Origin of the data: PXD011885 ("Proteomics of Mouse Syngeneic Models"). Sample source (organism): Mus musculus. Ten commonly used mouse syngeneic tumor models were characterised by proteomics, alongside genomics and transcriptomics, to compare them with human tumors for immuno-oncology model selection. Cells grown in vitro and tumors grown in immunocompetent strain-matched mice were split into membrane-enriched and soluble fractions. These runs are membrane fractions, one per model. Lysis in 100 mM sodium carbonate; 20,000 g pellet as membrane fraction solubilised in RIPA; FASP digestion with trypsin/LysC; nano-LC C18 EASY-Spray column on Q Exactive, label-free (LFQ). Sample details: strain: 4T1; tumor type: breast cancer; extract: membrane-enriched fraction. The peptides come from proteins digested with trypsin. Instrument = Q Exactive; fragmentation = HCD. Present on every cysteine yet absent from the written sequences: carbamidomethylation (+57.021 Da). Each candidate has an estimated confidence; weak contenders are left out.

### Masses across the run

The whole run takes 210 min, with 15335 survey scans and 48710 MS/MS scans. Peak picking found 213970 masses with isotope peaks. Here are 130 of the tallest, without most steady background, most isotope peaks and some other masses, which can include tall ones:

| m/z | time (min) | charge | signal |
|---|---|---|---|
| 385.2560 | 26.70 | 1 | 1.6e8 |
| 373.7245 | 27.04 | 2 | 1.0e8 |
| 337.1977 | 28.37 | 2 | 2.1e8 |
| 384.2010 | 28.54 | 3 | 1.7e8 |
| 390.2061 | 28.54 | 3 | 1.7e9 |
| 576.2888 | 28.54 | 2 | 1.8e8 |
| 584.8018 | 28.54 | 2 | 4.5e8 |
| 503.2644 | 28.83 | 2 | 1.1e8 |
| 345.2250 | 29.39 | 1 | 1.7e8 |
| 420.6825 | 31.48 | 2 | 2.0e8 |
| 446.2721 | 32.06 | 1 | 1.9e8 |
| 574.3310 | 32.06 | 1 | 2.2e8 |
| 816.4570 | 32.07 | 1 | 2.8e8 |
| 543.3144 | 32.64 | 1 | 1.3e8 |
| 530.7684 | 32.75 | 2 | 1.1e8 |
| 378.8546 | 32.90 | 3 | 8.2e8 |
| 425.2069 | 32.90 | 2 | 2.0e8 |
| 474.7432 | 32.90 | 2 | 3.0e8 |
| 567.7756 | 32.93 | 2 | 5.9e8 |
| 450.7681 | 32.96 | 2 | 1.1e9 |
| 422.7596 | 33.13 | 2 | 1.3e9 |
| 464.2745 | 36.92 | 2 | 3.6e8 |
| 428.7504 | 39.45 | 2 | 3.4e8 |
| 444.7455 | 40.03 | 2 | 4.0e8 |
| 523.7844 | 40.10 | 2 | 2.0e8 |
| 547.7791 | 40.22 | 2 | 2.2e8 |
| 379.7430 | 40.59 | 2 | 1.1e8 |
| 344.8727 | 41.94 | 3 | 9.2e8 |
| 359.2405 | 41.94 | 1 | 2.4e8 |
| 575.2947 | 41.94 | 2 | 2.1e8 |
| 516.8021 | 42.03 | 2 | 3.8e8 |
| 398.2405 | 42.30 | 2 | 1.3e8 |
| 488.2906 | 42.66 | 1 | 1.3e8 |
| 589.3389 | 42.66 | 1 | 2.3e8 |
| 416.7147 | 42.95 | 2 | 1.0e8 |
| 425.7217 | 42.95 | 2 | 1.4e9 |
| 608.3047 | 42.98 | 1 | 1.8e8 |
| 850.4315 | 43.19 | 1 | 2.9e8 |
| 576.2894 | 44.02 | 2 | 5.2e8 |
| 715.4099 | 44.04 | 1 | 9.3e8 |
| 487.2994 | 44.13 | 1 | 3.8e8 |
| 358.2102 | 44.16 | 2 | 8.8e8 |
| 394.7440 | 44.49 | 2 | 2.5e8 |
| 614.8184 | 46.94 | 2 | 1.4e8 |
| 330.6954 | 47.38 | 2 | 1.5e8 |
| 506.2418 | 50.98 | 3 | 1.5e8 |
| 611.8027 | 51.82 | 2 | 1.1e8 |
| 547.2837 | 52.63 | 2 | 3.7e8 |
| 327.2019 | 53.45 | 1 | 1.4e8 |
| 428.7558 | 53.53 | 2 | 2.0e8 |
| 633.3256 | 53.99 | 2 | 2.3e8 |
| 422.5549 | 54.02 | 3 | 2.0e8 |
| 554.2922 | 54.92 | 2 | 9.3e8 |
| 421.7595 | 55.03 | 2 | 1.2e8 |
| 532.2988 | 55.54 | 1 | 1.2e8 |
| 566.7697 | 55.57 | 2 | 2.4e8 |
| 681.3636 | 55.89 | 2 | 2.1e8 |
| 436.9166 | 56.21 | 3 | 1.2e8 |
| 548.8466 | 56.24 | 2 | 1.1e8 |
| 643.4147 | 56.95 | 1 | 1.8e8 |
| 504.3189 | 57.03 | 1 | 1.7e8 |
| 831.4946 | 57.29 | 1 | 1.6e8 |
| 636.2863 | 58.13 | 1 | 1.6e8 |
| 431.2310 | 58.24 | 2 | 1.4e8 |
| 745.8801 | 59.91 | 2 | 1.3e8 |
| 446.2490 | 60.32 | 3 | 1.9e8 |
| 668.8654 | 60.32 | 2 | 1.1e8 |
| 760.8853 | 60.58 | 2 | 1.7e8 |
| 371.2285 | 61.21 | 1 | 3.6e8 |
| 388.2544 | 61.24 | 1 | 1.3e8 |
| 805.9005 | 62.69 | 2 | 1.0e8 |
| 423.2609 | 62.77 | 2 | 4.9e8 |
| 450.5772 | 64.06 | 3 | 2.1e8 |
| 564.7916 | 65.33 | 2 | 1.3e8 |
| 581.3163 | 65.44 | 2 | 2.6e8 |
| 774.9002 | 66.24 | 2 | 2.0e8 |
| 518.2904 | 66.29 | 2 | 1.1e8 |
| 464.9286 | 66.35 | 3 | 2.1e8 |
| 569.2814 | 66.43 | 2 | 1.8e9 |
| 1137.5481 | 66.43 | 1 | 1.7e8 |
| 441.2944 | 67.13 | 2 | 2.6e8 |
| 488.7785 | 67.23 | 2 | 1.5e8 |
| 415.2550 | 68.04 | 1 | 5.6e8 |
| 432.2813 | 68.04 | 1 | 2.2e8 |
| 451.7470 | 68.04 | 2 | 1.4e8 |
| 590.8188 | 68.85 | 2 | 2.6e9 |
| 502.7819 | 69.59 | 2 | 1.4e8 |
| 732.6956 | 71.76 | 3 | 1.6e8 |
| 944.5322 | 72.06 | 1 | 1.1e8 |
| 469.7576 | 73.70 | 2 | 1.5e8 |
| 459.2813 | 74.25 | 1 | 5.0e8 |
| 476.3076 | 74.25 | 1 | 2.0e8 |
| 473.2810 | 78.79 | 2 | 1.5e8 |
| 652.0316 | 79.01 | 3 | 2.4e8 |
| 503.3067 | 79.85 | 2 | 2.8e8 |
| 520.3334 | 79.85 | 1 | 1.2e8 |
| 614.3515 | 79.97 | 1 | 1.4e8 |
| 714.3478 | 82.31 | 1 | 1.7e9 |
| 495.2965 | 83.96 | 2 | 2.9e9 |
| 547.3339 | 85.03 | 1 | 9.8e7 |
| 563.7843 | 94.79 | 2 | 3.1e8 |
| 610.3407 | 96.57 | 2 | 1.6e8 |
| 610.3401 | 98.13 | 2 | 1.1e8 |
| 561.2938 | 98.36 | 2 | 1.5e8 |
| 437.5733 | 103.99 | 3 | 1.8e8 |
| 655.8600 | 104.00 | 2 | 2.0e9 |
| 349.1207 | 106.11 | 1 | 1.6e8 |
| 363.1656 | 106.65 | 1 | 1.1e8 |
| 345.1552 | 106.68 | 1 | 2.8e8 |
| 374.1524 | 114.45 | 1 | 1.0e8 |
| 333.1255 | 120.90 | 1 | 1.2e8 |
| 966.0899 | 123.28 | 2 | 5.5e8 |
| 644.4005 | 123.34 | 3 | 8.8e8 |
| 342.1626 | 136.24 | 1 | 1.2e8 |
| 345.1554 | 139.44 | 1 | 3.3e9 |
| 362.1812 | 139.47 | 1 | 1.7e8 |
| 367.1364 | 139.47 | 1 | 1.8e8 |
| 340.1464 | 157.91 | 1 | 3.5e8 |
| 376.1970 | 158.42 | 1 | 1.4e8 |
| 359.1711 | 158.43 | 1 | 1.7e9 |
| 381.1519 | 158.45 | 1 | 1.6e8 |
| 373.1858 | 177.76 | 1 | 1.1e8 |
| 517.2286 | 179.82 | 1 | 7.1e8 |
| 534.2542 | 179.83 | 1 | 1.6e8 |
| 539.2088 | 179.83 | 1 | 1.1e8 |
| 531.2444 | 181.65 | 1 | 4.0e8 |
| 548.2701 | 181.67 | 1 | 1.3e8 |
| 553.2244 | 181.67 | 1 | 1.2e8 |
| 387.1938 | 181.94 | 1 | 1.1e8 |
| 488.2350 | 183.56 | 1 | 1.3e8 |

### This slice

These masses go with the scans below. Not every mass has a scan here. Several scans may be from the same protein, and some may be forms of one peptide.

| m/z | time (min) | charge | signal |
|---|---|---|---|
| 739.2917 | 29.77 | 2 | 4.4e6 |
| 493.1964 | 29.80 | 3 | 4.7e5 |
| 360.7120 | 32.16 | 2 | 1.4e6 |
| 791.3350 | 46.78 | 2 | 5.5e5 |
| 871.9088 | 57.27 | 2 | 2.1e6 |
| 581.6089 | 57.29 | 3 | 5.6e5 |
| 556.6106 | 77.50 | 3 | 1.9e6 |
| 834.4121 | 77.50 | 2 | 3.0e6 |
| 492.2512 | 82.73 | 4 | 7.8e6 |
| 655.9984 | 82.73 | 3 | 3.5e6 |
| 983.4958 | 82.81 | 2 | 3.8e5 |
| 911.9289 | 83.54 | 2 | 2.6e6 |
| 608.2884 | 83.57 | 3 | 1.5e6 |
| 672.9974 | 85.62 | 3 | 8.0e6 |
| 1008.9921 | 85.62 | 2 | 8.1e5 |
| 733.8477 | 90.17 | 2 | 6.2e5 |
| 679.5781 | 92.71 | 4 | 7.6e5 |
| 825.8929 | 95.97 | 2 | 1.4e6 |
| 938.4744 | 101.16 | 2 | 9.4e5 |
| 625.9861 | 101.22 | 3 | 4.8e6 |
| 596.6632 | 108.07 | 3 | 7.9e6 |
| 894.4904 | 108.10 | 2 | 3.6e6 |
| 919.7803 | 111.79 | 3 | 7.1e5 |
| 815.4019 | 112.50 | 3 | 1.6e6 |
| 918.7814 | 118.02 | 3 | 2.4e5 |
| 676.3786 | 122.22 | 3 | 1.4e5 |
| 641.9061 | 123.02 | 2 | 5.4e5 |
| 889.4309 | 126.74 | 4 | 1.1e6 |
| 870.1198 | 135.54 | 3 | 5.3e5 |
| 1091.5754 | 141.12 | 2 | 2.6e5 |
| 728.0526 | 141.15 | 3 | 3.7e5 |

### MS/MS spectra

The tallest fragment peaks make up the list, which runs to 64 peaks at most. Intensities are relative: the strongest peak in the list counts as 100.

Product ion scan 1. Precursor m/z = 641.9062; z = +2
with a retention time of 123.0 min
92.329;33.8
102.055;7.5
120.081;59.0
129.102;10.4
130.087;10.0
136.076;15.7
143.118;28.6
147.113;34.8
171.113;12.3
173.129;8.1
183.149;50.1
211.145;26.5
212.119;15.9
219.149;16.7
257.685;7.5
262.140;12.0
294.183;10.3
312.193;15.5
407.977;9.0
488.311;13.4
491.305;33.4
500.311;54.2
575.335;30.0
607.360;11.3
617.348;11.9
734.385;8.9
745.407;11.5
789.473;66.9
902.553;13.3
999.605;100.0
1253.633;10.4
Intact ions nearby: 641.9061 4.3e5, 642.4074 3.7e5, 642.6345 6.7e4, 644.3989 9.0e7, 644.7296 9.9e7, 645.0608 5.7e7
Peaks accounted for: y1 +K (147.113) | y2 +D (262.140) | y4 +LL (488.311) | y5 +S (575.335) | y7 +TI (789.473) | y8 +L (902.553) | y9 +P (999.605) | y9 2+ (500.311) | b2 +GL (171.113) | y1-H2O (129.102) | y1-NH3 (130.087) | y9-H2O 2+ (491.305) | a2 (143.118) | internal IP-CO (183.149) | internal IP (211.145) | internal PLT-H2O (294.183) | internal PLT (312.193)
Assignment: GLIPLTISLLDK (very high, 99%)
Protein: Protein-arginine deiminase type-4 (Padi4, Q9Z183)

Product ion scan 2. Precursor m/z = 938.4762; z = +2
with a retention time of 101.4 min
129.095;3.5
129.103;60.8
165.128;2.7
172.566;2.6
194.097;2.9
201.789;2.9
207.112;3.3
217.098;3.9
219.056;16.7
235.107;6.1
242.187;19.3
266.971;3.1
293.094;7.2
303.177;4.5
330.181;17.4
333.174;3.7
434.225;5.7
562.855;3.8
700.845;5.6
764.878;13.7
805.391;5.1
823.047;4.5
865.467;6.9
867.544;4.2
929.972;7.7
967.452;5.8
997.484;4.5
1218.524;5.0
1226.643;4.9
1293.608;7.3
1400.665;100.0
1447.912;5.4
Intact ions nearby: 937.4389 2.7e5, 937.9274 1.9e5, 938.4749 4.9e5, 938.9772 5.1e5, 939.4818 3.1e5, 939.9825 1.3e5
Peaks accounted for: y3 +GEK (333.174) | y4 +T (434.225) | y7 +EEL (805.391) | y12 (1400.665) | y12 2+ (700.845) | y13 2+ +K (764.878) | b2 +FS (235.107) | y1-H2O (129.103) | b2-H2O (217.098) | b3-H2O (330.181) | a2 (207.112) | prec-NH3 2+ (929.972) | internal LK (242.187)
Assignment: FSLKPYTSFEELTGEK (high, 90%)
Protein: Prostaglandin G/H synthase 2 (Ptgs2, Q05769)

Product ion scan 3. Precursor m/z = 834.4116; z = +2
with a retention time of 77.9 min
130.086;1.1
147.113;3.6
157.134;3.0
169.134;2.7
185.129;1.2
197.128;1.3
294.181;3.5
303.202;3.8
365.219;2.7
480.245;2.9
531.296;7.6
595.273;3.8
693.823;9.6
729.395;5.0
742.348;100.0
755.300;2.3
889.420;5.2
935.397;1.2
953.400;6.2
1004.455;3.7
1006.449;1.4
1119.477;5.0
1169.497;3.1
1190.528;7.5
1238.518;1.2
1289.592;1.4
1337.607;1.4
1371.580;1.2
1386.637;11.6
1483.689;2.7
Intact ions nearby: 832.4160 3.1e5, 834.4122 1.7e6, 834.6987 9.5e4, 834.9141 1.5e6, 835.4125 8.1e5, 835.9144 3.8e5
Peaks accounted for: y1 +K (147.113) | y3 +GV (303.202) | y5 +PM (531.296) | y7 +PT (729.395) | y8 +C (889.420) | y9 +D (1004.455) | y10 +D (1119.477) | y12 +VA (1289.592) | y13 +P (1386.637) | y13 2+ (693.823) | y14 +P (1483.689) | y14 2+ (742.348) | b2 +AL (185.129) | y1-NH3 (130.086) | a2 (157.134) | internal PV-CO (169.134) | internal PV (197.128) | internal PPV (294.181) | internal PPVA (365.219) | internal PPVAD (480.245) | internal PPVADD (595.273)
Assignment: ALPPVADDCPTPMGVK (very high, 99%)
Protein: Prostaglandin G/H synthase 2 (Ptgs2, Q05769)

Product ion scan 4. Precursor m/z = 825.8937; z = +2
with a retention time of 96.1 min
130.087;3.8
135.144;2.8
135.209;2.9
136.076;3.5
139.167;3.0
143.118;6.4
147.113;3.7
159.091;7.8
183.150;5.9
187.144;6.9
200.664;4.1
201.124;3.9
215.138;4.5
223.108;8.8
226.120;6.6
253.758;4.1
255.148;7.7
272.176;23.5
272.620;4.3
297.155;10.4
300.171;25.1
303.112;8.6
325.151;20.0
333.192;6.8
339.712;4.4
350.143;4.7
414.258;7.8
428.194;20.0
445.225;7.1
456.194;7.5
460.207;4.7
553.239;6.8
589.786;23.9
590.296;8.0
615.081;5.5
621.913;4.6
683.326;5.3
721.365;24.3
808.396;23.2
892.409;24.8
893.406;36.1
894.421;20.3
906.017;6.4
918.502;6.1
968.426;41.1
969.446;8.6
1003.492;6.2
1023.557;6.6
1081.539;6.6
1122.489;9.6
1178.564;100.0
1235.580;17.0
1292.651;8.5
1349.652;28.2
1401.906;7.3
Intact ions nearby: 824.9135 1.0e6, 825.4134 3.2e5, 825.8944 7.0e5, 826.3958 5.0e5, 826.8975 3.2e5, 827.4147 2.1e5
Peaks accounted for: y1 +K (147.113) | y2 +W (333.192) | y5 +PQY (721.365) | y6 +S (808.396) | y7 +C (968.426) | y9 +PI (1178.564) | y9 2+ (589.786) | y1-NH3 (130.087) | b5-NH3 (456.194) | b6-NH3 (553.239) | a2 (143.118) | internal PQ (226.120) | internal MGN (303.112) | Imm-Y (136.076) | Imm-W (159.091)
Assignment: GLMGNPICSPQYWK (very high, 99%)
Protein: Prostaglandin G/H synthase 2 (Ptgs2, Q05769)

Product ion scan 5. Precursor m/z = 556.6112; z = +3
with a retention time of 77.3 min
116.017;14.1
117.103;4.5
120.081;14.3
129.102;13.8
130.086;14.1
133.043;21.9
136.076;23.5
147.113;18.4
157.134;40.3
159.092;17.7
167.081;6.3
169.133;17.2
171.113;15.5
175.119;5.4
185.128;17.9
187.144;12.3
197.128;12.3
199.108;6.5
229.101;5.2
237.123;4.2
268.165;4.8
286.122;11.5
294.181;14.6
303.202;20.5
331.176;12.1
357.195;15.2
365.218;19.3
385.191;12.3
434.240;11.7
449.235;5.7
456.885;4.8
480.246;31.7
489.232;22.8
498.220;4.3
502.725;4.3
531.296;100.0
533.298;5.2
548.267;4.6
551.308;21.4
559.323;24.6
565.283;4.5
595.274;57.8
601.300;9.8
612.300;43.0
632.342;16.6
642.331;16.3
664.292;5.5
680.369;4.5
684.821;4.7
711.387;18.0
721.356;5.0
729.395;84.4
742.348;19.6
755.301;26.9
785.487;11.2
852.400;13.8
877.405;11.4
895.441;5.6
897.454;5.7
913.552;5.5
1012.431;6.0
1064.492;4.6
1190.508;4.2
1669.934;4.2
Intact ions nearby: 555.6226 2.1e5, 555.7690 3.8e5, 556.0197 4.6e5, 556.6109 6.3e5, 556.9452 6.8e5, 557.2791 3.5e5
Same neutral mass as scan 3, at another charge. Recurring here: that scan's b2, y1, y3, y5, y7 and y14 2+.
Peaks accounted for: y1 +K (147.113) | y3 +GV (303.202) | y4 +M (434.240) | y5 +P (531.296) | y6 +T (632.342) | y7 +P (729.395) | y9 2+ +DC (502.725) | y11 +AD (1190.508) | y14 2+ +PPV (742.348) | b2 +AL (185.128) | y1-H2O (129.102) | y1-NH3 (130.086) | y7-H2O (711.387) | y13-H2O 2+ (684.821) | a2 (157.134) | internal PVA (268.165) | internal PMG (286.122) | internal PPV (294.181) | internal PPVA (365.218) | internal PMGV (385.191) | internal PPVAD (480.246) | internal PVADD (498.220) | internal PPVADD (595.274) | Imm-C(cam) (133.043)
Assignment: ALPPVADDCPTPMGVK (very high, 99%)
Protein: Prostaglandin G/H synthase 2 (Ptgs2, Q05769)

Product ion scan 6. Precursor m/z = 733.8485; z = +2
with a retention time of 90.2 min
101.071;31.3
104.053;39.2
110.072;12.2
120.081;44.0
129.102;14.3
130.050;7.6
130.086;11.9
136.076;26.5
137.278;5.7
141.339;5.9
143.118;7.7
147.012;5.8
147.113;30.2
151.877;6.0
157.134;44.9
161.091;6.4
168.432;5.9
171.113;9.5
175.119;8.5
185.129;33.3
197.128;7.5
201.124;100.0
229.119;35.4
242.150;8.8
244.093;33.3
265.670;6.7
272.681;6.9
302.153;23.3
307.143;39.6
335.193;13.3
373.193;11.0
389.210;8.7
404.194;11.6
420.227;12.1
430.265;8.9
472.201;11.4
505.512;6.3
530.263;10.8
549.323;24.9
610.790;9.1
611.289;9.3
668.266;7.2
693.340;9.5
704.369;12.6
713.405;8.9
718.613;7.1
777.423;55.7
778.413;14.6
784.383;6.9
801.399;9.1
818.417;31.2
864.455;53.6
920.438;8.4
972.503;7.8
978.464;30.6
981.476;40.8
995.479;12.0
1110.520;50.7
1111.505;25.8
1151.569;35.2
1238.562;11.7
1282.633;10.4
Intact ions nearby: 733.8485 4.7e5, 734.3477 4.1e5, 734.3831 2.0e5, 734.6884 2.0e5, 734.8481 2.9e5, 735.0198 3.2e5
Peaks accounted for: y1 +K (147.113) | y3 +ST (335.193) | y5 +TL (549.323) | y7 +PM (777.423) | y7 2+ (389.210) | y8 +S (864.455) | y9 +M (995.479) | y10 +D (1110.520) | y11 +Q (1238.562) | b2 +DL (229.119) | b4 +QD (472.201) | y1-H2O (129.102) | y1-NH3 (130.086) | y4-H2O (430.265) | y9-NH3 (978.464) | y11-H2O 2+ (610.790) | y11-NH3 2+ (611.289) | a2 (201.124) | internal LQ (242.150) | internal QD (244.093) | internal PMTLS (530.263) | Imm-Q (101.071) | Imm-M (104.053)
Assignment: DLQDMSPMTLSTK (very high, 99%)
Protein: Protein-arginine deiminase type-4 (Padi4, Q9Z183)
Apparently also in the isolation window: ALMGLYNGQVLCK (2+), giving b2 (185.129) | y2 (307.143) | b4 (373.193) | y3 (420.227) | y7 (818.417) | y8 (981.476) | y11 (1282.633)

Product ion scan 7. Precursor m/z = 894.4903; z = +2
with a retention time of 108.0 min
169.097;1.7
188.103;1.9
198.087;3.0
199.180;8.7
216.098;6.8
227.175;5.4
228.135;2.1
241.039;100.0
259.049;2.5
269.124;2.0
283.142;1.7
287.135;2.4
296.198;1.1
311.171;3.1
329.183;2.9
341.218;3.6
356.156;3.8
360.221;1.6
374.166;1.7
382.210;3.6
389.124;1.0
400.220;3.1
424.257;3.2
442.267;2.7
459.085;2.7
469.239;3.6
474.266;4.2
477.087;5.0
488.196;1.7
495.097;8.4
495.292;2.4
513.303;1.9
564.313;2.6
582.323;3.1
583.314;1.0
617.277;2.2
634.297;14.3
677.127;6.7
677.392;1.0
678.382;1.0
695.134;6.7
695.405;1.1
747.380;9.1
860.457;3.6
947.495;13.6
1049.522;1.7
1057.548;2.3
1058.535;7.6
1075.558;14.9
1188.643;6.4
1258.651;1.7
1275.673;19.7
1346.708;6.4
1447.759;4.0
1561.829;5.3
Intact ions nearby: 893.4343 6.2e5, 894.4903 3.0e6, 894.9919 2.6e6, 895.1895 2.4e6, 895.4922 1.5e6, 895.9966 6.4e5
Peaks accounted for: y3 +NVK (360.221) | y4 +N (474.266) | y5 +C (634.297) | y6 +I (747.380) | y7 +L (860.457) | y8 +S (947.495) | y9 +Q (1075.558) | y10 +I (1188.643) | y11 +S (1275.673) | y12 +A (1346.708) | y13 +T (1447.759) | b2 +II (227.175) | b3 +N (341.218) | b4 +T (442.267) | b5 +A (513.303) | y5-NH3 (617.277) | y9-H2O (1057.548) | y9-NH3 (1058.535) | y11-NH3 (1258.651) | b4-H2O (424.257) | b5-H2O (495.292) | b6-H2O (582.323) | b6-NH3 (583.314) | b7-H2O (695.405) | a2 (199.180) | internal NT-CO (188.103) | internal NT-H2O (198.087) | internal NT (216.098) | internal IN (228.135) | internal NTA-H2O (269.124) | internal NTA (287.135) | internal INT-H2O (311.171) | internal INT (329.183) | internal NTAS (374.166) | internal CNN (389.124) | internal INTA (400.220) | internal CNNV (488.196)
Assignment: IINTASIQSLICNNVK (very high, 99%)
Protein: Prostaglandin G/H synthase 2 (Ptgs2, Q05769)

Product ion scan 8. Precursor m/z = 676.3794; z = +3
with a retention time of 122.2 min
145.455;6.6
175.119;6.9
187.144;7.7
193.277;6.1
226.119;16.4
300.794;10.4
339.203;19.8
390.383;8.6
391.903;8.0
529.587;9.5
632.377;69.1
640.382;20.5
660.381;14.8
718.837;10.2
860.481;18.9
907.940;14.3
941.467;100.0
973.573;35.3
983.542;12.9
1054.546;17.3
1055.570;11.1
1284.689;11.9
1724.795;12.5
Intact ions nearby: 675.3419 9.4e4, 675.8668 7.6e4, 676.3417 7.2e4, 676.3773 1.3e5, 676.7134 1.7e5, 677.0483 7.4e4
Peaks accounted for: y5 (632.377) | y7 +DI (860.481) | y8 +I (973.573) | b6 (640.382) | b9 +EGD (941.467) | b10 +I (1054.546) | internal PQ (226.119) | internal IPQ (339.203)
Assignment: RELGLAEGDIIDIPQLFK (high, 90%)
Protein: Protein-arginine deiminase type-4 (Padi4, Q9Z183) (or a close relative)

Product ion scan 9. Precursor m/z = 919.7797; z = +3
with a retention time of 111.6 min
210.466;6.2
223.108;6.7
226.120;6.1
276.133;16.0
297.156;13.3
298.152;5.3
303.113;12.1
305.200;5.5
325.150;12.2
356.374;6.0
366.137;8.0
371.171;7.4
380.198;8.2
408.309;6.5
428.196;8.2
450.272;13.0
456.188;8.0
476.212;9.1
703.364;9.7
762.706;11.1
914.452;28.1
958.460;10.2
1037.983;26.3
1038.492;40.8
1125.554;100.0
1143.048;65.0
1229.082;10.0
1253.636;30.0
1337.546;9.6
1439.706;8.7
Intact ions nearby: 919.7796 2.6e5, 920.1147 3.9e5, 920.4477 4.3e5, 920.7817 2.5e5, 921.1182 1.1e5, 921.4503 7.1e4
Relative to scan 4, the neutral mass is about 1106.54 Da heavier. Shifted by that mass, divided by the ion's charge: that scan's y1 to 1253.636 (y12 here), y2 to 1439.706 (y13 here), y9 2+ to 1143.048 (y20 2+ here).
Peaks accounted for: y4 (450.272) | y11 (1125.554) | y12 +K (1253.636) | y13 +W (1439.706) | y16 2+ +PQY (914.452) | y18 2+ +CS (1037.983) | y20 2+ +PI (1143.048) | b5-NH3 (456.188) | internal PQ (226.120) | internal MGN (303.113) | internal PIC (371.171) | internal SPQY (476.212) | y18 2+ iso1 (1038.492)
Assignment: GLMGNPICSPQYWKPSTFGGEVGFK (high, 90%)
Protein: Prostaglandin G/H synthase 2 (Ptgs2, Q05769)

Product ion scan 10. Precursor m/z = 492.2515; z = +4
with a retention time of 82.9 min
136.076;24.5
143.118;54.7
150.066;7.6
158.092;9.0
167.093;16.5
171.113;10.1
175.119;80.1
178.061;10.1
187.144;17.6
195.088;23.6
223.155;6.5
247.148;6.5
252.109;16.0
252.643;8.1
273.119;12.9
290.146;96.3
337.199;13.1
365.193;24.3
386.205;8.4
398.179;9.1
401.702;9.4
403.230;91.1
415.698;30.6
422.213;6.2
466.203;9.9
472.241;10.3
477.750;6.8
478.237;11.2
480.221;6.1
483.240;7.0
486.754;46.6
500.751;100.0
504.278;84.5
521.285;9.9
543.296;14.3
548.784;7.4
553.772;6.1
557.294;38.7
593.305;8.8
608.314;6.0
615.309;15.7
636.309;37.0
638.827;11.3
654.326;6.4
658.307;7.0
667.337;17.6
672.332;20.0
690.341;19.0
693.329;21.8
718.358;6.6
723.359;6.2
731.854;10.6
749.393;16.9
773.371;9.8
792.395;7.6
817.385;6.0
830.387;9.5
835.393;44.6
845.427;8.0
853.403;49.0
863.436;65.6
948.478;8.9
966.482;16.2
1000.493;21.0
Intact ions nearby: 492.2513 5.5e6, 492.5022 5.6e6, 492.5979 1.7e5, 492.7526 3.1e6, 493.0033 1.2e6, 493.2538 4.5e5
Peaks accounted for: y1 +R (175.119) | y2 +D (290.146) | y3 +L (403.230) | y4 +T (504.278) | y4 2+ (252.643) | y6 +GE (690.341) | y7 +Y (853.403) | y8 +I (966.482) | y12 2+ (723.359) | b2 +GL (171.113) | b4 +GH (365.193) | b5 +G (422.213) | b6 +V (521.285) | b7 +D (636.309) | b8 +L (749.393) | b9 +N (863.436) | b10 +H (1000.493) | b10 2+ (500.751) | b11 2+ +I (557.294) | b12 2+ +Y (638.827) | b13 2+ +G (667.337) | b14 2+ +E (731.854) | y1-NH3 (158.092) | y2-NH3 (273.119) | y3-NH3 (386.205) | y5-H2O (615.309) | y6-H2O (672.332) | y7-H2O (835.393) | y8-H2O (948.478) | y14-H2O 2+ (792.395) | b9-H2O (845.427) | b11-NH3 2+ (548.784) | b15-H2O 2+ (773.371) | a2 (143.118) | a4 (337.199) | a7 (608.314) | internal GH-CO (167.093) | internal GH (195.088) | internal NH (252.109) | internal DLNH (480.221) | Imm-Y (136.076)
Assignment: GLGHGVDLNHIYGETLDR (very high, 99%)
Protein: Prostaglandin G/H synthase 2 (Ptgs2, Q05769)

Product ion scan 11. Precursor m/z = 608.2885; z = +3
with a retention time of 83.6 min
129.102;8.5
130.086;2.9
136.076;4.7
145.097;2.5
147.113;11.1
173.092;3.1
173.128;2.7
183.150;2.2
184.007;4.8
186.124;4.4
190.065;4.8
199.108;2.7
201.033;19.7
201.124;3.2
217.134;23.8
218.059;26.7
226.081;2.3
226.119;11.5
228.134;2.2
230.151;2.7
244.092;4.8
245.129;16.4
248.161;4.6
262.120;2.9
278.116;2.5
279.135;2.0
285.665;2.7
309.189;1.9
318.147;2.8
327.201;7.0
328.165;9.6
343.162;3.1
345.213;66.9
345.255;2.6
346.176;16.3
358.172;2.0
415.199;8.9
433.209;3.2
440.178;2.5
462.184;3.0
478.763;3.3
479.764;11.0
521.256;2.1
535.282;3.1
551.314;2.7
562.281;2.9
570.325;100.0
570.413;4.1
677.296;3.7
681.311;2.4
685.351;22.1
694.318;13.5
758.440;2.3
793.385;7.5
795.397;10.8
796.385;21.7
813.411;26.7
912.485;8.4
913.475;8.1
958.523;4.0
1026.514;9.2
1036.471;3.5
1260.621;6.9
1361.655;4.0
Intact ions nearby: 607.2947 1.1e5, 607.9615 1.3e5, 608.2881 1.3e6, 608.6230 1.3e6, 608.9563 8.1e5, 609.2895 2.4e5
Peaks accounted for: y1 +K (147.113) | y2 +T (248.161) | y3 +P (345.213) | y5 +PQ (570.325) | y5 2+ (285.665) | y6 +D (685.351) | y7 +Q (813.411) | y8 +V (912.485) | y9 +N (1026.514) | y11 +SF (1260.621) | b2 +GC (218.059) | b4 +PF (462.184) | y1-H2O (129.102) | y1-NH3 (130.086) | y2-H2O (230.151) | y3-H2O (327.201) | y4-H2O 2+ (228.134) | y7-H2O (795.397) | y7-NH3 (796.385) | a2 (190.065) | internal PT (199.108) | internal PF-CO (217.134) | internal PQ (226.119) | internal QD (244.092) | internal PF (245.129) | internal FN (262.120) | internal PFT-H2O (328.165) | internal VQD (343.162) | internal PFT (346.176) | internal PFTS (433.209) | internal PFTSFN (694.318)
Assignment: GCPFTSFNVQDPQPTK (very high, 99%)
Protein: Prostaglandin G/H synthase 2 (Ptgs2, Q05769)

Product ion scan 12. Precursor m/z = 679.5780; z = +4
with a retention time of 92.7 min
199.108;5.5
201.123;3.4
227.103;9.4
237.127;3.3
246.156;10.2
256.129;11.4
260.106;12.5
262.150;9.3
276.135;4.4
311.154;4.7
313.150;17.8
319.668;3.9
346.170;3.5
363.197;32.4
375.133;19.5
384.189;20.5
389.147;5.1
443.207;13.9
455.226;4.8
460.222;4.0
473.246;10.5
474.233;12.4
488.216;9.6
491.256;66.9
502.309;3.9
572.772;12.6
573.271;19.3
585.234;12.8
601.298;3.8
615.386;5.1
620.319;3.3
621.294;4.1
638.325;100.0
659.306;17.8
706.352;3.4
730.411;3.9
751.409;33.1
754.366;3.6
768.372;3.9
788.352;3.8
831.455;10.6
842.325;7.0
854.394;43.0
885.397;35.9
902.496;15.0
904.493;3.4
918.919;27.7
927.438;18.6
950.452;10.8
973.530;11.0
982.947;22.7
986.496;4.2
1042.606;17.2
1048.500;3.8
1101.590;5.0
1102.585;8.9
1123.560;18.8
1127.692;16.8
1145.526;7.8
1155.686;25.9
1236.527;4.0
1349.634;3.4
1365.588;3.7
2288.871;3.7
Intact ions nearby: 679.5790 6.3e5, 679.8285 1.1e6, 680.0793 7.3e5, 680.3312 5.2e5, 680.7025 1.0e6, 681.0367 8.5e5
Peaks accounted for: y2 +SR (262.150) | y3 +T (363.197) | y4 +Q (491.256) | y5 +F (638.325) | y5 2+ (319.668) | y6 +L (751.409) | b2 +VC (260.106) | b3 +D (375.133) | b4 +I (488.216) | b5 +L (601.298) | b8 +KQE (986.496) | b9 +H (1123.560) | b11 +PE (1349.634) | b12 2+ +W (768.372) | b14 2+ +GD (854.394) | b15 2+ +E (918.919) | b16 2+ +Q (982.947) | y3-NH3 (346.170) | y4-H2O (473.246) | y4-NH3 (474.233) | y4-H2O 2+ (237.127) | y5-H2O (620.319) | y5-NH3 (621.294) | y5-NH3 2+ (311.154) | a4 (460.222) | internal PE-CO (199.108) | internal PE (227.103) | internal FQ (276.135) | internal CDI (389.147) | internal PEWGD (585.234)
Assignment: VCDILKQEHPEWGDEQLFQTSR (very high, 99%)
Protein: Prostaglandin G/H synthase 2 (Ptgs2, Q05769)

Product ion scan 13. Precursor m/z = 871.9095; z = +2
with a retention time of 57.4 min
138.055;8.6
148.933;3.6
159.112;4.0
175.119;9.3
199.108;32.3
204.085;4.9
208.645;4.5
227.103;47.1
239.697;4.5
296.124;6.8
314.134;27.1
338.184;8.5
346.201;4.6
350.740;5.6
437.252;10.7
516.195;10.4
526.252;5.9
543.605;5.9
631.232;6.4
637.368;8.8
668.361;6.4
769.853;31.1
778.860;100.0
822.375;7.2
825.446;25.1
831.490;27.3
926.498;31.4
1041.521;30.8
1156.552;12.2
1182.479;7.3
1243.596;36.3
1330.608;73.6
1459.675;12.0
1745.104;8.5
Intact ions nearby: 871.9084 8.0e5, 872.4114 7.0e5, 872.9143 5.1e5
Peaks accounted for: y1 +R (175.119) | y2 +Y (338.184) | y3 +V (437.252) | y5 +TV (637.368) | y7 +ST (825.446) | y8 +T (926.498) | y9 +D (1041.521) | y10 +D (1156.552) | y11 +S (1243.596) | y12 +S (1330.608) | y13 +E (1459.675) | y14 2+ +P (778.860) | y15 2+ +S (822.375) | y14-H2O 2+ (769.853) | a2 (159.112) | internal PE-CO (199.108) | internal PE (227.103) | internal SPE-H2O (296.124) | internal SPE (314.134) | internal PESSD (516.195)
Assignment: VSPESSDDTSTTVVYR (very high, 99%)
Protein: Isoform 2 of Glutaminase kidney isoform, mitochondrial (Gls, D3Z7P3-2)

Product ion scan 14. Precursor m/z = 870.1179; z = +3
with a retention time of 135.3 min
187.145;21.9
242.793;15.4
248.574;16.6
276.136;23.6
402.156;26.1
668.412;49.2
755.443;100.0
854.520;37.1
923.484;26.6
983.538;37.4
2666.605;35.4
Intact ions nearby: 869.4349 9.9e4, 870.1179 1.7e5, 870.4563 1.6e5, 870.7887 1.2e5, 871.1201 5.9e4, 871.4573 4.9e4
Peaks accounted for: y6 (668.412) | y7 +S (755.443) | y8 +V (854.520) | y9 +E (983.538) | internal AFG (276.136)
Assignment: LYMSELTGLDAFGNLEVSPPVTVR (low, 60%)
Protein: Protein-arginine deiminase type-4 (Padi4, Q9Z183), if the peptide is right

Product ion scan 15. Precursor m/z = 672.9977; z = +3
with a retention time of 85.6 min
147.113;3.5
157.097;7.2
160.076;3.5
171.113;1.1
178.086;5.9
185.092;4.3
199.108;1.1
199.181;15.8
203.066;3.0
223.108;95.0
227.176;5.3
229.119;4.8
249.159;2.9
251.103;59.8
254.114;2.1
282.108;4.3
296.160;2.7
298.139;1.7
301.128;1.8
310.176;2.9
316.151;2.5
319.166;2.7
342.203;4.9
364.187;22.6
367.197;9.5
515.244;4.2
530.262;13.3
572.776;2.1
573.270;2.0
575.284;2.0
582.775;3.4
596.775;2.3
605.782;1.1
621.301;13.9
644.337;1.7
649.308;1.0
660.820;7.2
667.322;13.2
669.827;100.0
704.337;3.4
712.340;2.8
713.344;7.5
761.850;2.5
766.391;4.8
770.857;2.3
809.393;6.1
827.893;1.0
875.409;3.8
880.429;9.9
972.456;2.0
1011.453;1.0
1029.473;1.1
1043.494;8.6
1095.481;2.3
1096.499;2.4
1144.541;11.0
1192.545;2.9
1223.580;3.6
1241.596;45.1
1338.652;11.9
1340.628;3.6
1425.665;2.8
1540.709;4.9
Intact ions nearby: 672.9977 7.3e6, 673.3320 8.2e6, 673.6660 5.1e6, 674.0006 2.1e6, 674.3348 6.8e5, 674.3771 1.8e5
Peaks accounted for: y1 +K (147.113) | y2 +Y (310.176) | y3 +G (367.197) | y4 +Y (530.262) | y5 +H (667.322) | y6 +V (766.391) | y7 +N (880.429) | y8 +Y (1043.494) | y9 +T (1144.541) | y9 2+ (572.776) | y10 +P (1241.596) | y10 2+ (621.301) | y11 +P (1338.652) | y11 2+ (669.827) | y12 2+ +S (713.344) | y13 +D (1540.709) | y13 2+ (770.857) | b2 +SY (251.103) | b3 +L (364.187) | y10-H2O (1223.580) | y11-H2O 2+ (660.820) | y12-H2O 2+ (704.337) | y13-H2O 2+ (761.850) | a2 (223.108) | internal SP-CO (157.097) | internal PT-CO (171.113) | internal SP (185.092) | internal PT (199.108) | internal LI-CO (199.181) | internal DS (203.066) | internal LI (227.176) | internal ID (229.119) | internal PPT (296.160) | internal IDS-H2O (298.139) | internal HY (301.128) | internal IDS (316.151) | internal LID (342.203) | internal PPTYN (573.270) | internal PTYNV (575.284) | internal PTYNVH (712.340)
Assignment: SYLIDSPPTYNVHYGYK (very high, 99%)
Protein: Prostaglandin G/H synthase 2 (Ptgs2, Q05769)

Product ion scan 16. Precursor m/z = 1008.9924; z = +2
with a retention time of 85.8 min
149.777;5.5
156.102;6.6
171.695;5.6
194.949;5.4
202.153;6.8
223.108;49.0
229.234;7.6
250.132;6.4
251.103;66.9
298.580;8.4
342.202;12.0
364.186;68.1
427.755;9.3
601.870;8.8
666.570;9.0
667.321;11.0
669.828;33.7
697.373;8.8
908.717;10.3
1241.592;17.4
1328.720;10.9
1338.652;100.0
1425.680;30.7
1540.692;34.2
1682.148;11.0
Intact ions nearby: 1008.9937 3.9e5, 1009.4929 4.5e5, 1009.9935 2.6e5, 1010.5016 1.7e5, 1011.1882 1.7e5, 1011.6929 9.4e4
The same neutral mass as scan 15, at another charge and at about the same time. Shared peaks include scan 15's b2, b3, y5, y10, y11, y11 2+ and y13.
Peaks accounted for: y5 (667.321) | y10 (1241.592) | y11 +P (1338.652) | y11 2+ (669.828) | y12 +S (1425.680) | y13 +D (1540.692) | b2 +SY (251.103) | b3 +L (364.186) | a2 (223.108) | internal LID (342.202)
Assignment: SYLIDSPPTYNVHYGYK (high, 90%)
Protein: Prostaglandin G/H synthase 2 (Ptgs2, Q05769)

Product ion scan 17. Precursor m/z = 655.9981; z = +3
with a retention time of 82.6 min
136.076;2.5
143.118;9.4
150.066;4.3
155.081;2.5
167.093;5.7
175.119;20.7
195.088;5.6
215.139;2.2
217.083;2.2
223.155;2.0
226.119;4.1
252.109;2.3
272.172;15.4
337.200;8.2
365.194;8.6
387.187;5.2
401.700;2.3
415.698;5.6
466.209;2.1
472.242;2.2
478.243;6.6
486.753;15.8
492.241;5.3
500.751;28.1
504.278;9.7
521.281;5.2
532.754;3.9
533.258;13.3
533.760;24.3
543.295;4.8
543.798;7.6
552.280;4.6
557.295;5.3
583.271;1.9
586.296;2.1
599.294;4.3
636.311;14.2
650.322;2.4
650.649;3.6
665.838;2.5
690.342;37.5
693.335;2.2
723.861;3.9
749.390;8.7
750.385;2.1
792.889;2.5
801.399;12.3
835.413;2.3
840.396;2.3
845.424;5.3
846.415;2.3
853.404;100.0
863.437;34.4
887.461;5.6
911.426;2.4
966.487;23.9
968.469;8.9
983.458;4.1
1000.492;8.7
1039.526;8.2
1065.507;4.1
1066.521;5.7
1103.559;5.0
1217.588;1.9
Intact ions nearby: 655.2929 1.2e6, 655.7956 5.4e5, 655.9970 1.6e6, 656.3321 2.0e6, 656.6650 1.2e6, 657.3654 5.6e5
The same neutral mass as scan 10, in a different charge state and at about the same time. Recurring here: that scan's b10, b10 2+, b11 2+, y1, y4, y6, y7 and y8.
Peaks accounted for: y1 +R (175.119) | y4 +TLD (504.278) | y6 +GE (690.342) | y7 +Y (853.404) | y8 +I (966.487) | y9 +H (1103.559) | y9 2+ (552.280) | y10 +N (1217.588) | y11 2+ +L (665.838) | y14 2+ +GVD (801.399) | y16 3+ +GH (599.294) | b4 (365.194) | b6 +GV (521.281) | b7 +D (636.311) | b8 +L (749.390) | b9 +N (863.437) | b10 +H (1000.492) | b10 2+ (500.751) | b11 2+ +I (557.295) | y14-NH3 2+ (792.889) | b9-H2O (845.424) | b9-NH3 (846.415) | b10-NH3 (983.458) | b10-NH3 2+ (492.241) | a2 (143.118) | a4 (337.200) | prec-NH3 3+ (650.322) | internal GH-CO (167.093) | internal GH (195.088) | internal TL (215.139) | internal NH (252.109) | Imm-Y (136.076)
Assignment: GLGHGVDLNHIYGETLDR (very high, 99%)
Protein: Prostaglandin G/H synthase 2 (Ptgs2, Q05769)

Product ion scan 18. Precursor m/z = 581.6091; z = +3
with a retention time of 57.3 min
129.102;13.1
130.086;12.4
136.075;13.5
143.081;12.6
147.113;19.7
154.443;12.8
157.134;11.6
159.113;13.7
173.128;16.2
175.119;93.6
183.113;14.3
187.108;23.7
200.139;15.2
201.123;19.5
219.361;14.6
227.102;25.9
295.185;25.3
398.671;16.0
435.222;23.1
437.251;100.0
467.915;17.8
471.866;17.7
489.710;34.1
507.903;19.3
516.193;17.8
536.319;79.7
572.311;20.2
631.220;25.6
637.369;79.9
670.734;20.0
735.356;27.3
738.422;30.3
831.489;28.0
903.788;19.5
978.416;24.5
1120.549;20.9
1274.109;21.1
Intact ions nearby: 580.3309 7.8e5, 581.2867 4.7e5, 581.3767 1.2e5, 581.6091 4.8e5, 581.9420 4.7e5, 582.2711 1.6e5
The same neutral mass as scan 13, in a different charge state and at about the same time. Recurring here: scan 13's y1, y3 and y5.
Peaks accounted for: y1 +R (175.119) | y3 +VY (437.251) | y4 +V (536.319) | y5 +T (637.369) | y6 +T (738.422) | b2 +VS (187.108) | a2 (159.113) | internal TV-CO (173.128) | internal TV-H2O (183.113) | internal TV (201.123) | internal PE (227.102) | internal PESSD (516.193) | internal PESSDD (631.220) | Imm-Y (136.075)
Assignment: VSPESSDDTSTTVVYR (high, 90%)
Protein: Isoform 2 of Glutaminase kidney isoform, mitochondrial (Gls, D3Z7P3-2)

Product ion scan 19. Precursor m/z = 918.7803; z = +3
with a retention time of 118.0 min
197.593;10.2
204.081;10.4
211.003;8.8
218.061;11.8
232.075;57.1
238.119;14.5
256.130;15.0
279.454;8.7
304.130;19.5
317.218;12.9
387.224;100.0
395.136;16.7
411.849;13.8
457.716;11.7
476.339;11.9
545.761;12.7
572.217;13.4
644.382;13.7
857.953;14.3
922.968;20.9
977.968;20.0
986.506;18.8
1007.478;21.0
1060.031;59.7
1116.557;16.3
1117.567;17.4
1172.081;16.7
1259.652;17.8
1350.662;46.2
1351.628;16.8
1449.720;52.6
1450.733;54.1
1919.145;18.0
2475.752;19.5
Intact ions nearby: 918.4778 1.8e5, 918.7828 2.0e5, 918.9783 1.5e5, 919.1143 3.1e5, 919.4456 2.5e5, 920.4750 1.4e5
Peaks accounted for: y3 +GLK (317.218) | y16 2+ (857.953) | y18 2+ +QE (986.506) | y19 2+ +F (1060.031) | y20 2+ +L (1116.557) | b2 +AC (232.075) | b3 +Y (395.136) | y18-NH3 2+ (977.968) | y21-NH3 2+ (1172.081) | a2 (204.081)
Assignment: ACYQLFQELQSQGHGEATLFEGLK (high, 90%)
Protein: Protein-arginine deiminase type-4 (Padi4, Q9Z183)

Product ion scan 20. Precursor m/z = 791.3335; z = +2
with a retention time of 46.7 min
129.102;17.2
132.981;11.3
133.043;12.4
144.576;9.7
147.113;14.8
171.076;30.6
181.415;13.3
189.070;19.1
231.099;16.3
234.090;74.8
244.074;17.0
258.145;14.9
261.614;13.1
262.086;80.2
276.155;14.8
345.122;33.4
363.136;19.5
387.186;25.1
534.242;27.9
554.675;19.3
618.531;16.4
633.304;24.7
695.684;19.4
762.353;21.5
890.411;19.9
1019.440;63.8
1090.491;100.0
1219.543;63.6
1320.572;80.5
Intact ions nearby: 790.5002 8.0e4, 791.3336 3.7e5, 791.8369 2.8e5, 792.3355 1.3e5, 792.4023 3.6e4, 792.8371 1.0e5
Peaks accounted for: y1 +K (147.113) | y2 +E (276.155) | y4 +EE (534.242) | y5 +V (633.304) | y6 +E (762.353) | y7 +Q (890.411) | y8 +E (1019.440) | y9 +A (1090.491) | y10 +E (1219.543) | y11 +T (1320.572) | b2 +CT (262.086) | b3 +T (363.136) | y1-H2O (129.102) | y2-H2O (258.145) | y3-H2O (387.186) | b2-H2O (244.074) | b3-H2O (345.122) | a1 (133.043) | a2 (234.090) | internal TE (231.099)
Assignment: CTTEAEQEVEEEK (very high, 99%)
Protein: RELT-like protein 1 (Rell1, Q8K2J7)

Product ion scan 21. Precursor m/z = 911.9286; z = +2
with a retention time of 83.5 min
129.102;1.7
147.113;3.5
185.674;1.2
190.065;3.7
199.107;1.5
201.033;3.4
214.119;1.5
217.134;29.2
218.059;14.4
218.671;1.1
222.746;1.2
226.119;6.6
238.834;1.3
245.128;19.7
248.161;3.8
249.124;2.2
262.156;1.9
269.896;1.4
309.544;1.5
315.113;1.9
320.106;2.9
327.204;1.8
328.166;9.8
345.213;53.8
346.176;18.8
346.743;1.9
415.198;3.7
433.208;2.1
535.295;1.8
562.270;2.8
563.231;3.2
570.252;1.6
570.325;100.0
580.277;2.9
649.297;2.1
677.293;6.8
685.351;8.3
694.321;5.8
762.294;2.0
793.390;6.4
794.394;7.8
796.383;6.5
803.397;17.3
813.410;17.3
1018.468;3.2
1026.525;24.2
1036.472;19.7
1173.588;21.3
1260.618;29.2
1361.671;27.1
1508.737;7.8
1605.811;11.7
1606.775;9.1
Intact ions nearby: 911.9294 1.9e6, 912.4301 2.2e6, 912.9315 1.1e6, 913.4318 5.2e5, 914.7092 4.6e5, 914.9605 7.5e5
The same neutral mass as scan 11, in a different charge state and at about the same time. The peaks in common include scan 11's y1, y2, y3, y5, y6, y7, y9 and y11.
Peaks accounted for: y1 +K (147.113) | y2 +T (248.161) | y3 +P (345.213) | y5 +PQ (570.325) | y6 +D (685.351) | y7 +Q (813.410) | y9 +NV (1026.525) | y10 +F (1173.588) | y11 +S (1260.618) | y12 +T (1361.671) | y13 +F (1508.737) | y14 2+ +P (803.397) | b2 +GC (218.059) | b3 +P (315.113) | b5 +FT (563.231) | y1-H2O (129.102) | y3-H2O (327.204) | y7-NH3 (796.383) | y14-H2O 2+ (794.394) | a2 (190.065) | internal PT (199.107) | internal NV (214.119) | internal PF-CO (217.134) | internal PQ (226.119) | internal PF (245.128) | internal FT (249.124) | internal PFT-H2O (328.166) | internal PFT (346.176) | internal PFTS (433.208) | internal PFTSF (580.277) | internal PFTSFN (694.321)
Assignment: GCPFTSFNVQDPQPTK (very high, 99%)
Protein: Prostaglandin G/H synthase 2 (Ptgs2, Q05769)

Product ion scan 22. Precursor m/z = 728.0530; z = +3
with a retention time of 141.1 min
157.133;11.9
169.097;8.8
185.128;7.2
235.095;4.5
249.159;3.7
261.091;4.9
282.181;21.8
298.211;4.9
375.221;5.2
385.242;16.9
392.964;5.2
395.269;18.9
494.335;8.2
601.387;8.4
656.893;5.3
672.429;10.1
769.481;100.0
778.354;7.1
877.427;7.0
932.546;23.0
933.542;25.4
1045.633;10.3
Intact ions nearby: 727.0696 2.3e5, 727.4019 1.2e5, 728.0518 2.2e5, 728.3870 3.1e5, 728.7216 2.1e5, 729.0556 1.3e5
Peaks accounted for: y3 +VEK (375.221) | y5 +LL (601.387) | y6 +A (672.429) | y7 +P (769.481) | y7 2+ (385.242) | y8 +Y (932.546) | y9 +L (1045.633) | b2 +AL (185.128) | b7 (778.354) | b8 +V (877.427) | a2 (157.133) | internal PA (169.097) | internal ME (261.091) | internal PAL (282.181) | internal ALL (298.211) | internal PALLV (494.335) | y8 iso1 (933.542)
Assignment: ALYSDIDVMELYPALLVEK (very high, 99%)
Protein: Prostaglandin G/H synthase 2 (Ptgs2, Q05769)

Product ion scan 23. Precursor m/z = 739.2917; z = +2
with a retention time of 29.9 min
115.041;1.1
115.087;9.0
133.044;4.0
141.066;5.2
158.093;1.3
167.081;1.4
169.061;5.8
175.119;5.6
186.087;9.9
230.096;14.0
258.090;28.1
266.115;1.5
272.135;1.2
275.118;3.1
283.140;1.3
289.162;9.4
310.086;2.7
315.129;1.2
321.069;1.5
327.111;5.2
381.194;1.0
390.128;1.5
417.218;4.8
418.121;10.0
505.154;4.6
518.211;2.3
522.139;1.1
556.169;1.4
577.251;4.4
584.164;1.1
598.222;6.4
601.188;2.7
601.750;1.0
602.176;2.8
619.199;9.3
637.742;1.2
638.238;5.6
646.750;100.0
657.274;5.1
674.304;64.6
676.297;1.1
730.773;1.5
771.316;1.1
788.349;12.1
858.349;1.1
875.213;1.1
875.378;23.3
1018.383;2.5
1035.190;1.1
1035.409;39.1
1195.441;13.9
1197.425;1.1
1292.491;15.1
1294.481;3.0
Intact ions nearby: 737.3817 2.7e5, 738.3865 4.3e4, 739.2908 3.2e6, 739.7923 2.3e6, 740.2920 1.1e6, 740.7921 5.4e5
Peaks accounted for: y1 +R (175.119) | y2 +N (289.162) | y3 +Q (417.218) | y4 +C (577.251) | y5 +P (674.304) | y6 +N (788.349) | y7 +S (875.378) | y8 +C (1035.409) | y8 2+ (518.211) | y9 +C (1195.441) | y9 2+ (598.222) | y10 +P (1292.491) | y10 2+ (646.750) | b2 +AN (186.087) | b3 +P (283.140) | y2-NH3 (272.135) | y5-NH3 (657.274) | y6-NH3 (771.316) | y7-NH3 (858.349) | y8-NH3 (1018.383) | y10-H2O 2+ (637.742) | y10-NH3 2+ (638.238) | b2-NH3 (169.061) | b3-NH3 (266.115) | a2 (158.093) | prec-NH3 2+ (730.773) | internal PC-CO (230.096) | internal PC (258.090) | internal CC (321.069) | internal PCC (418.121) | internal PCCS (505.154) | internal PCCSN (619.199) | Imm-C(cam) (133.044)
Assignment: ANPCCSNPCQNR (very high, 99%)
Protein: Prostaglandin G/H synthase 2 (Ptgs2, Q05769)

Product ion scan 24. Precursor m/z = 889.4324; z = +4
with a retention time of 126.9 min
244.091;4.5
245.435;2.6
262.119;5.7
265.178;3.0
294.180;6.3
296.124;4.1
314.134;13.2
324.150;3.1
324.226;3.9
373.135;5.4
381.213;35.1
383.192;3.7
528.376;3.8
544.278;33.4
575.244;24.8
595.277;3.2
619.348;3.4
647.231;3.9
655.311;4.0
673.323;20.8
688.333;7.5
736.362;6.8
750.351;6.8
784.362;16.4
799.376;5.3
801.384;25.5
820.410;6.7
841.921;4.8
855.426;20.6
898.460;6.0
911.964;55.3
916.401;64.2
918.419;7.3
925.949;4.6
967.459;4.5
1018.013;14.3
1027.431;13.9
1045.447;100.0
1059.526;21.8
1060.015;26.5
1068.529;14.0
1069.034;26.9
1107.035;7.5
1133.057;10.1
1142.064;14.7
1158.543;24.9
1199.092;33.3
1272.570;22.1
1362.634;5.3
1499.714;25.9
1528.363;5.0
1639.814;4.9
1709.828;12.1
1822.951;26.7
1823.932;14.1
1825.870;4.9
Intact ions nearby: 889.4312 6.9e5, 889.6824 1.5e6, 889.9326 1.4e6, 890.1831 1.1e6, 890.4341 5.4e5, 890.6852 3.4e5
Peaks accounted for: y2 +FK (294.180) | y3 +S (381.213) | y4 +Y (544.278) | y5 +E (673.323) | y6 +Q (801.384) | y7 +D (916.401) | y8 +E (1045.447) | y9 +I (1158.543) | y10 +N (1272.570) | b11 (1362.634) | b12 +H (1499.714) | b12 2+ (750.351) | b14 +PL (1709.828) | b14 2+ (855.426) | b15 +L (1822.951) | b15 2+ (911.964) | b17 2+ +PD (1018.013) | b18 2+ +T (1068.529) | b19 2+ +F (1142.064) | b20 2+ +N (1199.092) | y5-H2O (655.311) | y6-NH3 (784.362) | y8-H2O (1027.431) | b4-H2O (383.192) | b18-H2O 2+ (1059.526) | b18-NH3 2+ (1060.015) | b19-H2O 2+ (1133.057) | internal DQ (244.091) | internal FN (262.119) | internal PDT-H2O (296.124) | internal PDT (314.134) | internal PLL (324.226) | internal EDQ (373.135) | internal PDTFN (575.244) | internal PDTFNI (688.333) | b18 2+ iso1 (1069.034)
Assignment: IASEFNTLYHWHPLLPDTFNIEDQEYSFK (very high, 99%)
Protein: Prostaglandin G/H synthase 2 (Ptgs2, Q05769)

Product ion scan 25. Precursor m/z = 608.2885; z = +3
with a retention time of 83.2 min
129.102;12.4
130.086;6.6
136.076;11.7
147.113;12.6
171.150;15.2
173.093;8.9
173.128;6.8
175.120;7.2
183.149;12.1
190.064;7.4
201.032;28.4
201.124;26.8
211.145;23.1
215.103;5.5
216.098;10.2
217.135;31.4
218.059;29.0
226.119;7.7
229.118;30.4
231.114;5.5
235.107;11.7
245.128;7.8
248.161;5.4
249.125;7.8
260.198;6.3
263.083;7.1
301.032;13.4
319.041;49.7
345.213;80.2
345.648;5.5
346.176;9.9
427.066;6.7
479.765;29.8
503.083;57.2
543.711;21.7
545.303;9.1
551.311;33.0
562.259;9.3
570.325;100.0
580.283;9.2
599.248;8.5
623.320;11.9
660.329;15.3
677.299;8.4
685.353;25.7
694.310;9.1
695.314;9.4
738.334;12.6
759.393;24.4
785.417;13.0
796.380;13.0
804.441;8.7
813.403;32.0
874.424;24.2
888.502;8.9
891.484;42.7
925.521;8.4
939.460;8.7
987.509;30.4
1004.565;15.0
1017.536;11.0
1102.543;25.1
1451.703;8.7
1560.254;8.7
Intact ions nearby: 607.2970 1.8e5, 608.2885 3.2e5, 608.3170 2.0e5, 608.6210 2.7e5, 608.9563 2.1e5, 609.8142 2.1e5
The same precursor as scan 11 and at about the same time. Recurring here: scan 11's b2, y1, y2, y3, y5, y6 and y7.
Peaks accounted for: y1 +K (147.113) | y2 +T (248.161) | y3 +P (345.213) | y5 +PQ (570.325) | y6 +D (685.353) | y7 +Q (813.403) | b2 +GC (218.059) | y1-H2O (129.102) | y1-NH3 (130.086) | y7-NH3 (796.380) | a2 (190.064) | internal PFT (346.176)
Assignment: GCPFTSFNVQDPQPTK (high, 90%)
Protein: Prostaglandin G/H synthase 2 (Ptgs2, Q05769)

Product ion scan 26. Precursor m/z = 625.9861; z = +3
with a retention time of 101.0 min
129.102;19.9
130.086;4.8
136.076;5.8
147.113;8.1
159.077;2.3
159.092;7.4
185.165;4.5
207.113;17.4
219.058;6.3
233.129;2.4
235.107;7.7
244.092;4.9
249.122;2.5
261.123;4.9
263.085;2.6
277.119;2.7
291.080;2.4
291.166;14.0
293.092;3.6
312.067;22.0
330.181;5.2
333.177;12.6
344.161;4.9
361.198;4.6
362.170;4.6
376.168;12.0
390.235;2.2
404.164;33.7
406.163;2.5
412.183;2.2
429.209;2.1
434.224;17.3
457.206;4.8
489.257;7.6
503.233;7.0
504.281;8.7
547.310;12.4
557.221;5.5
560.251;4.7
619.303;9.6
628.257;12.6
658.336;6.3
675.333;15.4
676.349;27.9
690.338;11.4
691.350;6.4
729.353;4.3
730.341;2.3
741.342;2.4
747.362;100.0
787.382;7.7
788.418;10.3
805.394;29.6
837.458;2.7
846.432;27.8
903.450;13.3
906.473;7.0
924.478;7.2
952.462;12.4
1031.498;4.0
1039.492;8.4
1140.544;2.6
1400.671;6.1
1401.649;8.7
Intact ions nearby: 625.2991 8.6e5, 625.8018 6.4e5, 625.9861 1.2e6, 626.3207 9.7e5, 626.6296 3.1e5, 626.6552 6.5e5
The same neutral mass as scan 2, in a different charge state and at about the same time. Shared peaks include that scan's b2, y3, y4, y7 and y12.
Peaks accounted for: y1 +K (147.113) | y3 +GE (333.177) | y4 +T (434.224) | y5 +L (547.310) | y6 +E (676.349) | y7 +E (805.394) | y8 +F (952.462) | y9 +S (1039.492) | y10 +T (1140.544) | y12 +PY (1400.671) | b2 +FS (235.107) | b7 (837.458) | b8 +S (924.478) | y1-H2O (129.102) | y1-NH3 (130.086) | y6-H2O (658.336) | y7-H2O (787.382) | b3-H2O (330.181) | b8-H2O (906.473) | a2 (207.113) | internal PYT-H2O (344.161) | internal PYT (362.170) | internal FEE (406.163) | Imm-Y (136.076)
Assignment: FSLKPYTSFEELTGEK (very high, 99%)
Protein: Prostaglandin G/H synthase 2 (Ptgs2, Q05769)

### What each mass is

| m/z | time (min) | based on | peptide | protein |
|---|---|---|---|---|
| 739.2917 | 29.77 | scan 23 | ANPCCSNPCQNR | Ptgs2 |
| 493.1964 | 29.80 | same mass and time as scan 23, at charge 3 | ANPCCSNPCQNR | Ptgs2 |
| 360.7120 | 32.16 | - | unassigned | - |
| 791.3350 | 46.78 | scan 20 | CTTEAEQEVEEEK | Rell1 |
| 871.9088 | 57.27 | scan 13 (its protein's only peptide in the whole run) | VSPESSDDTSTTVVYR | Gls (rests on one peptide) |
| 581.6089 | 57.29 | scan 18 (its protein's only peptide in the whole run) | VSPESSDDTSTTVVYR | Gls (rests on one peptide) |
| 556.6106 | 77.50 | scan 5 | ALPPVADDCPTPMGVK | Ptgs2 |
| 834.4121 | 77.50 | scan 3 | ALPPVADDCPTPMGVK | Ptgs2 |
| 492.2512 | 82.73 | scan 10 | GLGHGVDLNHIYGETLDR | Ptgs2 |
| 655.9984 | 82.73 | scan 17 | GLGHGVDLNHIYGETLDR | Ptgs2 |
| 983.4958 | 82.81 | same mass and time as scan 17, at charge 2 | GLGHGVDLNHIYGETLDR | Ptgs2 |
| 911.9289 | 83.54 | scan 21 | GCPFTSFNVQDPQPTK | Ptgs2 |
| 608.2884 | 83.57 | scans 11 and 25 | GCPFTSFNVQDPQPTK | Ptgs2 |
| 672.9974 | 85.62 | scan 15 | SYLIDSPPTYNVHYGYK | Ptgs2 |
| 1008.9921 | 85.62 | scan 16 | SYLIDSPPTYNVHYGYK | Ptgs2 |
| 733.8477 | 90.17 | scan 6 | DLQDMSPMTLSTK | Padi4 |
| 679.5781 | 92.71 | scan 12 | VCDILKQEHPEWGDEQLFQTSR | Ptgs2 |
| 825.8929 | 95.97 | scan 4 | GLMGNPICSPQYWK | Ptgs2 |
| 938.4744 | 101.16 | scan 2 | FSLKPYTSFEELTGEK | Ptgs2 |
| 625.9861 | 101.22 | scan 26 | FSLKPYTSFEELTGEK | Ptgs2 |
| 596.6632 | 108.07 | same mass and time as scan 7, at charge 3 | IINTASIQSLICNNVK | Ptgs2 |
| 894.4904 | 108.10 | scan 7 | IINTASIQSLICNNVK | Ptgs2 |
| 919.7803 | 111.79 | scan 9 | GLMGNPICSPQYWKPSTFGGEVGFK | Ptgs2 |
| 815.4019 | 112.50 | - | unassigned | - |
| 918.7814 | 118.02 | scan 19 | ACYQLFQELQSQGHGEATLFEGLK | Padi4 |
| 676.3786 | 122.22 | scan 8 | RELGLAEGDIIDIPQLFK | Padi4 (or a close relative) |
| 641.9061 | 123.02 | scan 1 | GLIPLTISLLDK | Padi4 |
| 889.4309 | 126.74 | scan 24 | IASEFNTLYHWHPLLPDTFNIEDQEYSFK | Ptgs2 |
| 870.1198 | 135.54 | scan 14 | LYMSELTGLDAFGNLEVSPPVTVR (uncertain) | Padi4, if the peptide is right |
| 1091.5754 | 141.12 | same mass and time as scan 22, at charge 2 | ALYSDIDVMELYPALLVEK | Ptgs2 |
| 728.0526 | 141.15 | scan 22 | ALYSDIDVMELYPALLVEK | Ptgs2 |

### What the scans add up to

- Scans 1, 6, 8 and 19: 4 peptides of Protein-arginine deiminase type-4 (Padi4, Q9Z183). These scans cover residues 176-188, 263-274, 496-519 and 554-571 of its 666 residues. 1 of the peptides could also come from a close relative. Scan 14 may belong here too.
- Scans 2, 3, 4, 5, 7, 9, 10, 11, 12, 15, 16, 17, 21, 22, 23, 24, 25 and 26: 12 peptides of Prostaglandin G/H synthase 2 (Ptgs2, Q05769). These scans cover residues 18-29, 107-123, 137-152, 209-226, 298-319, 363-391, 456-471, 479-497 and 519-575 of its 604 residues.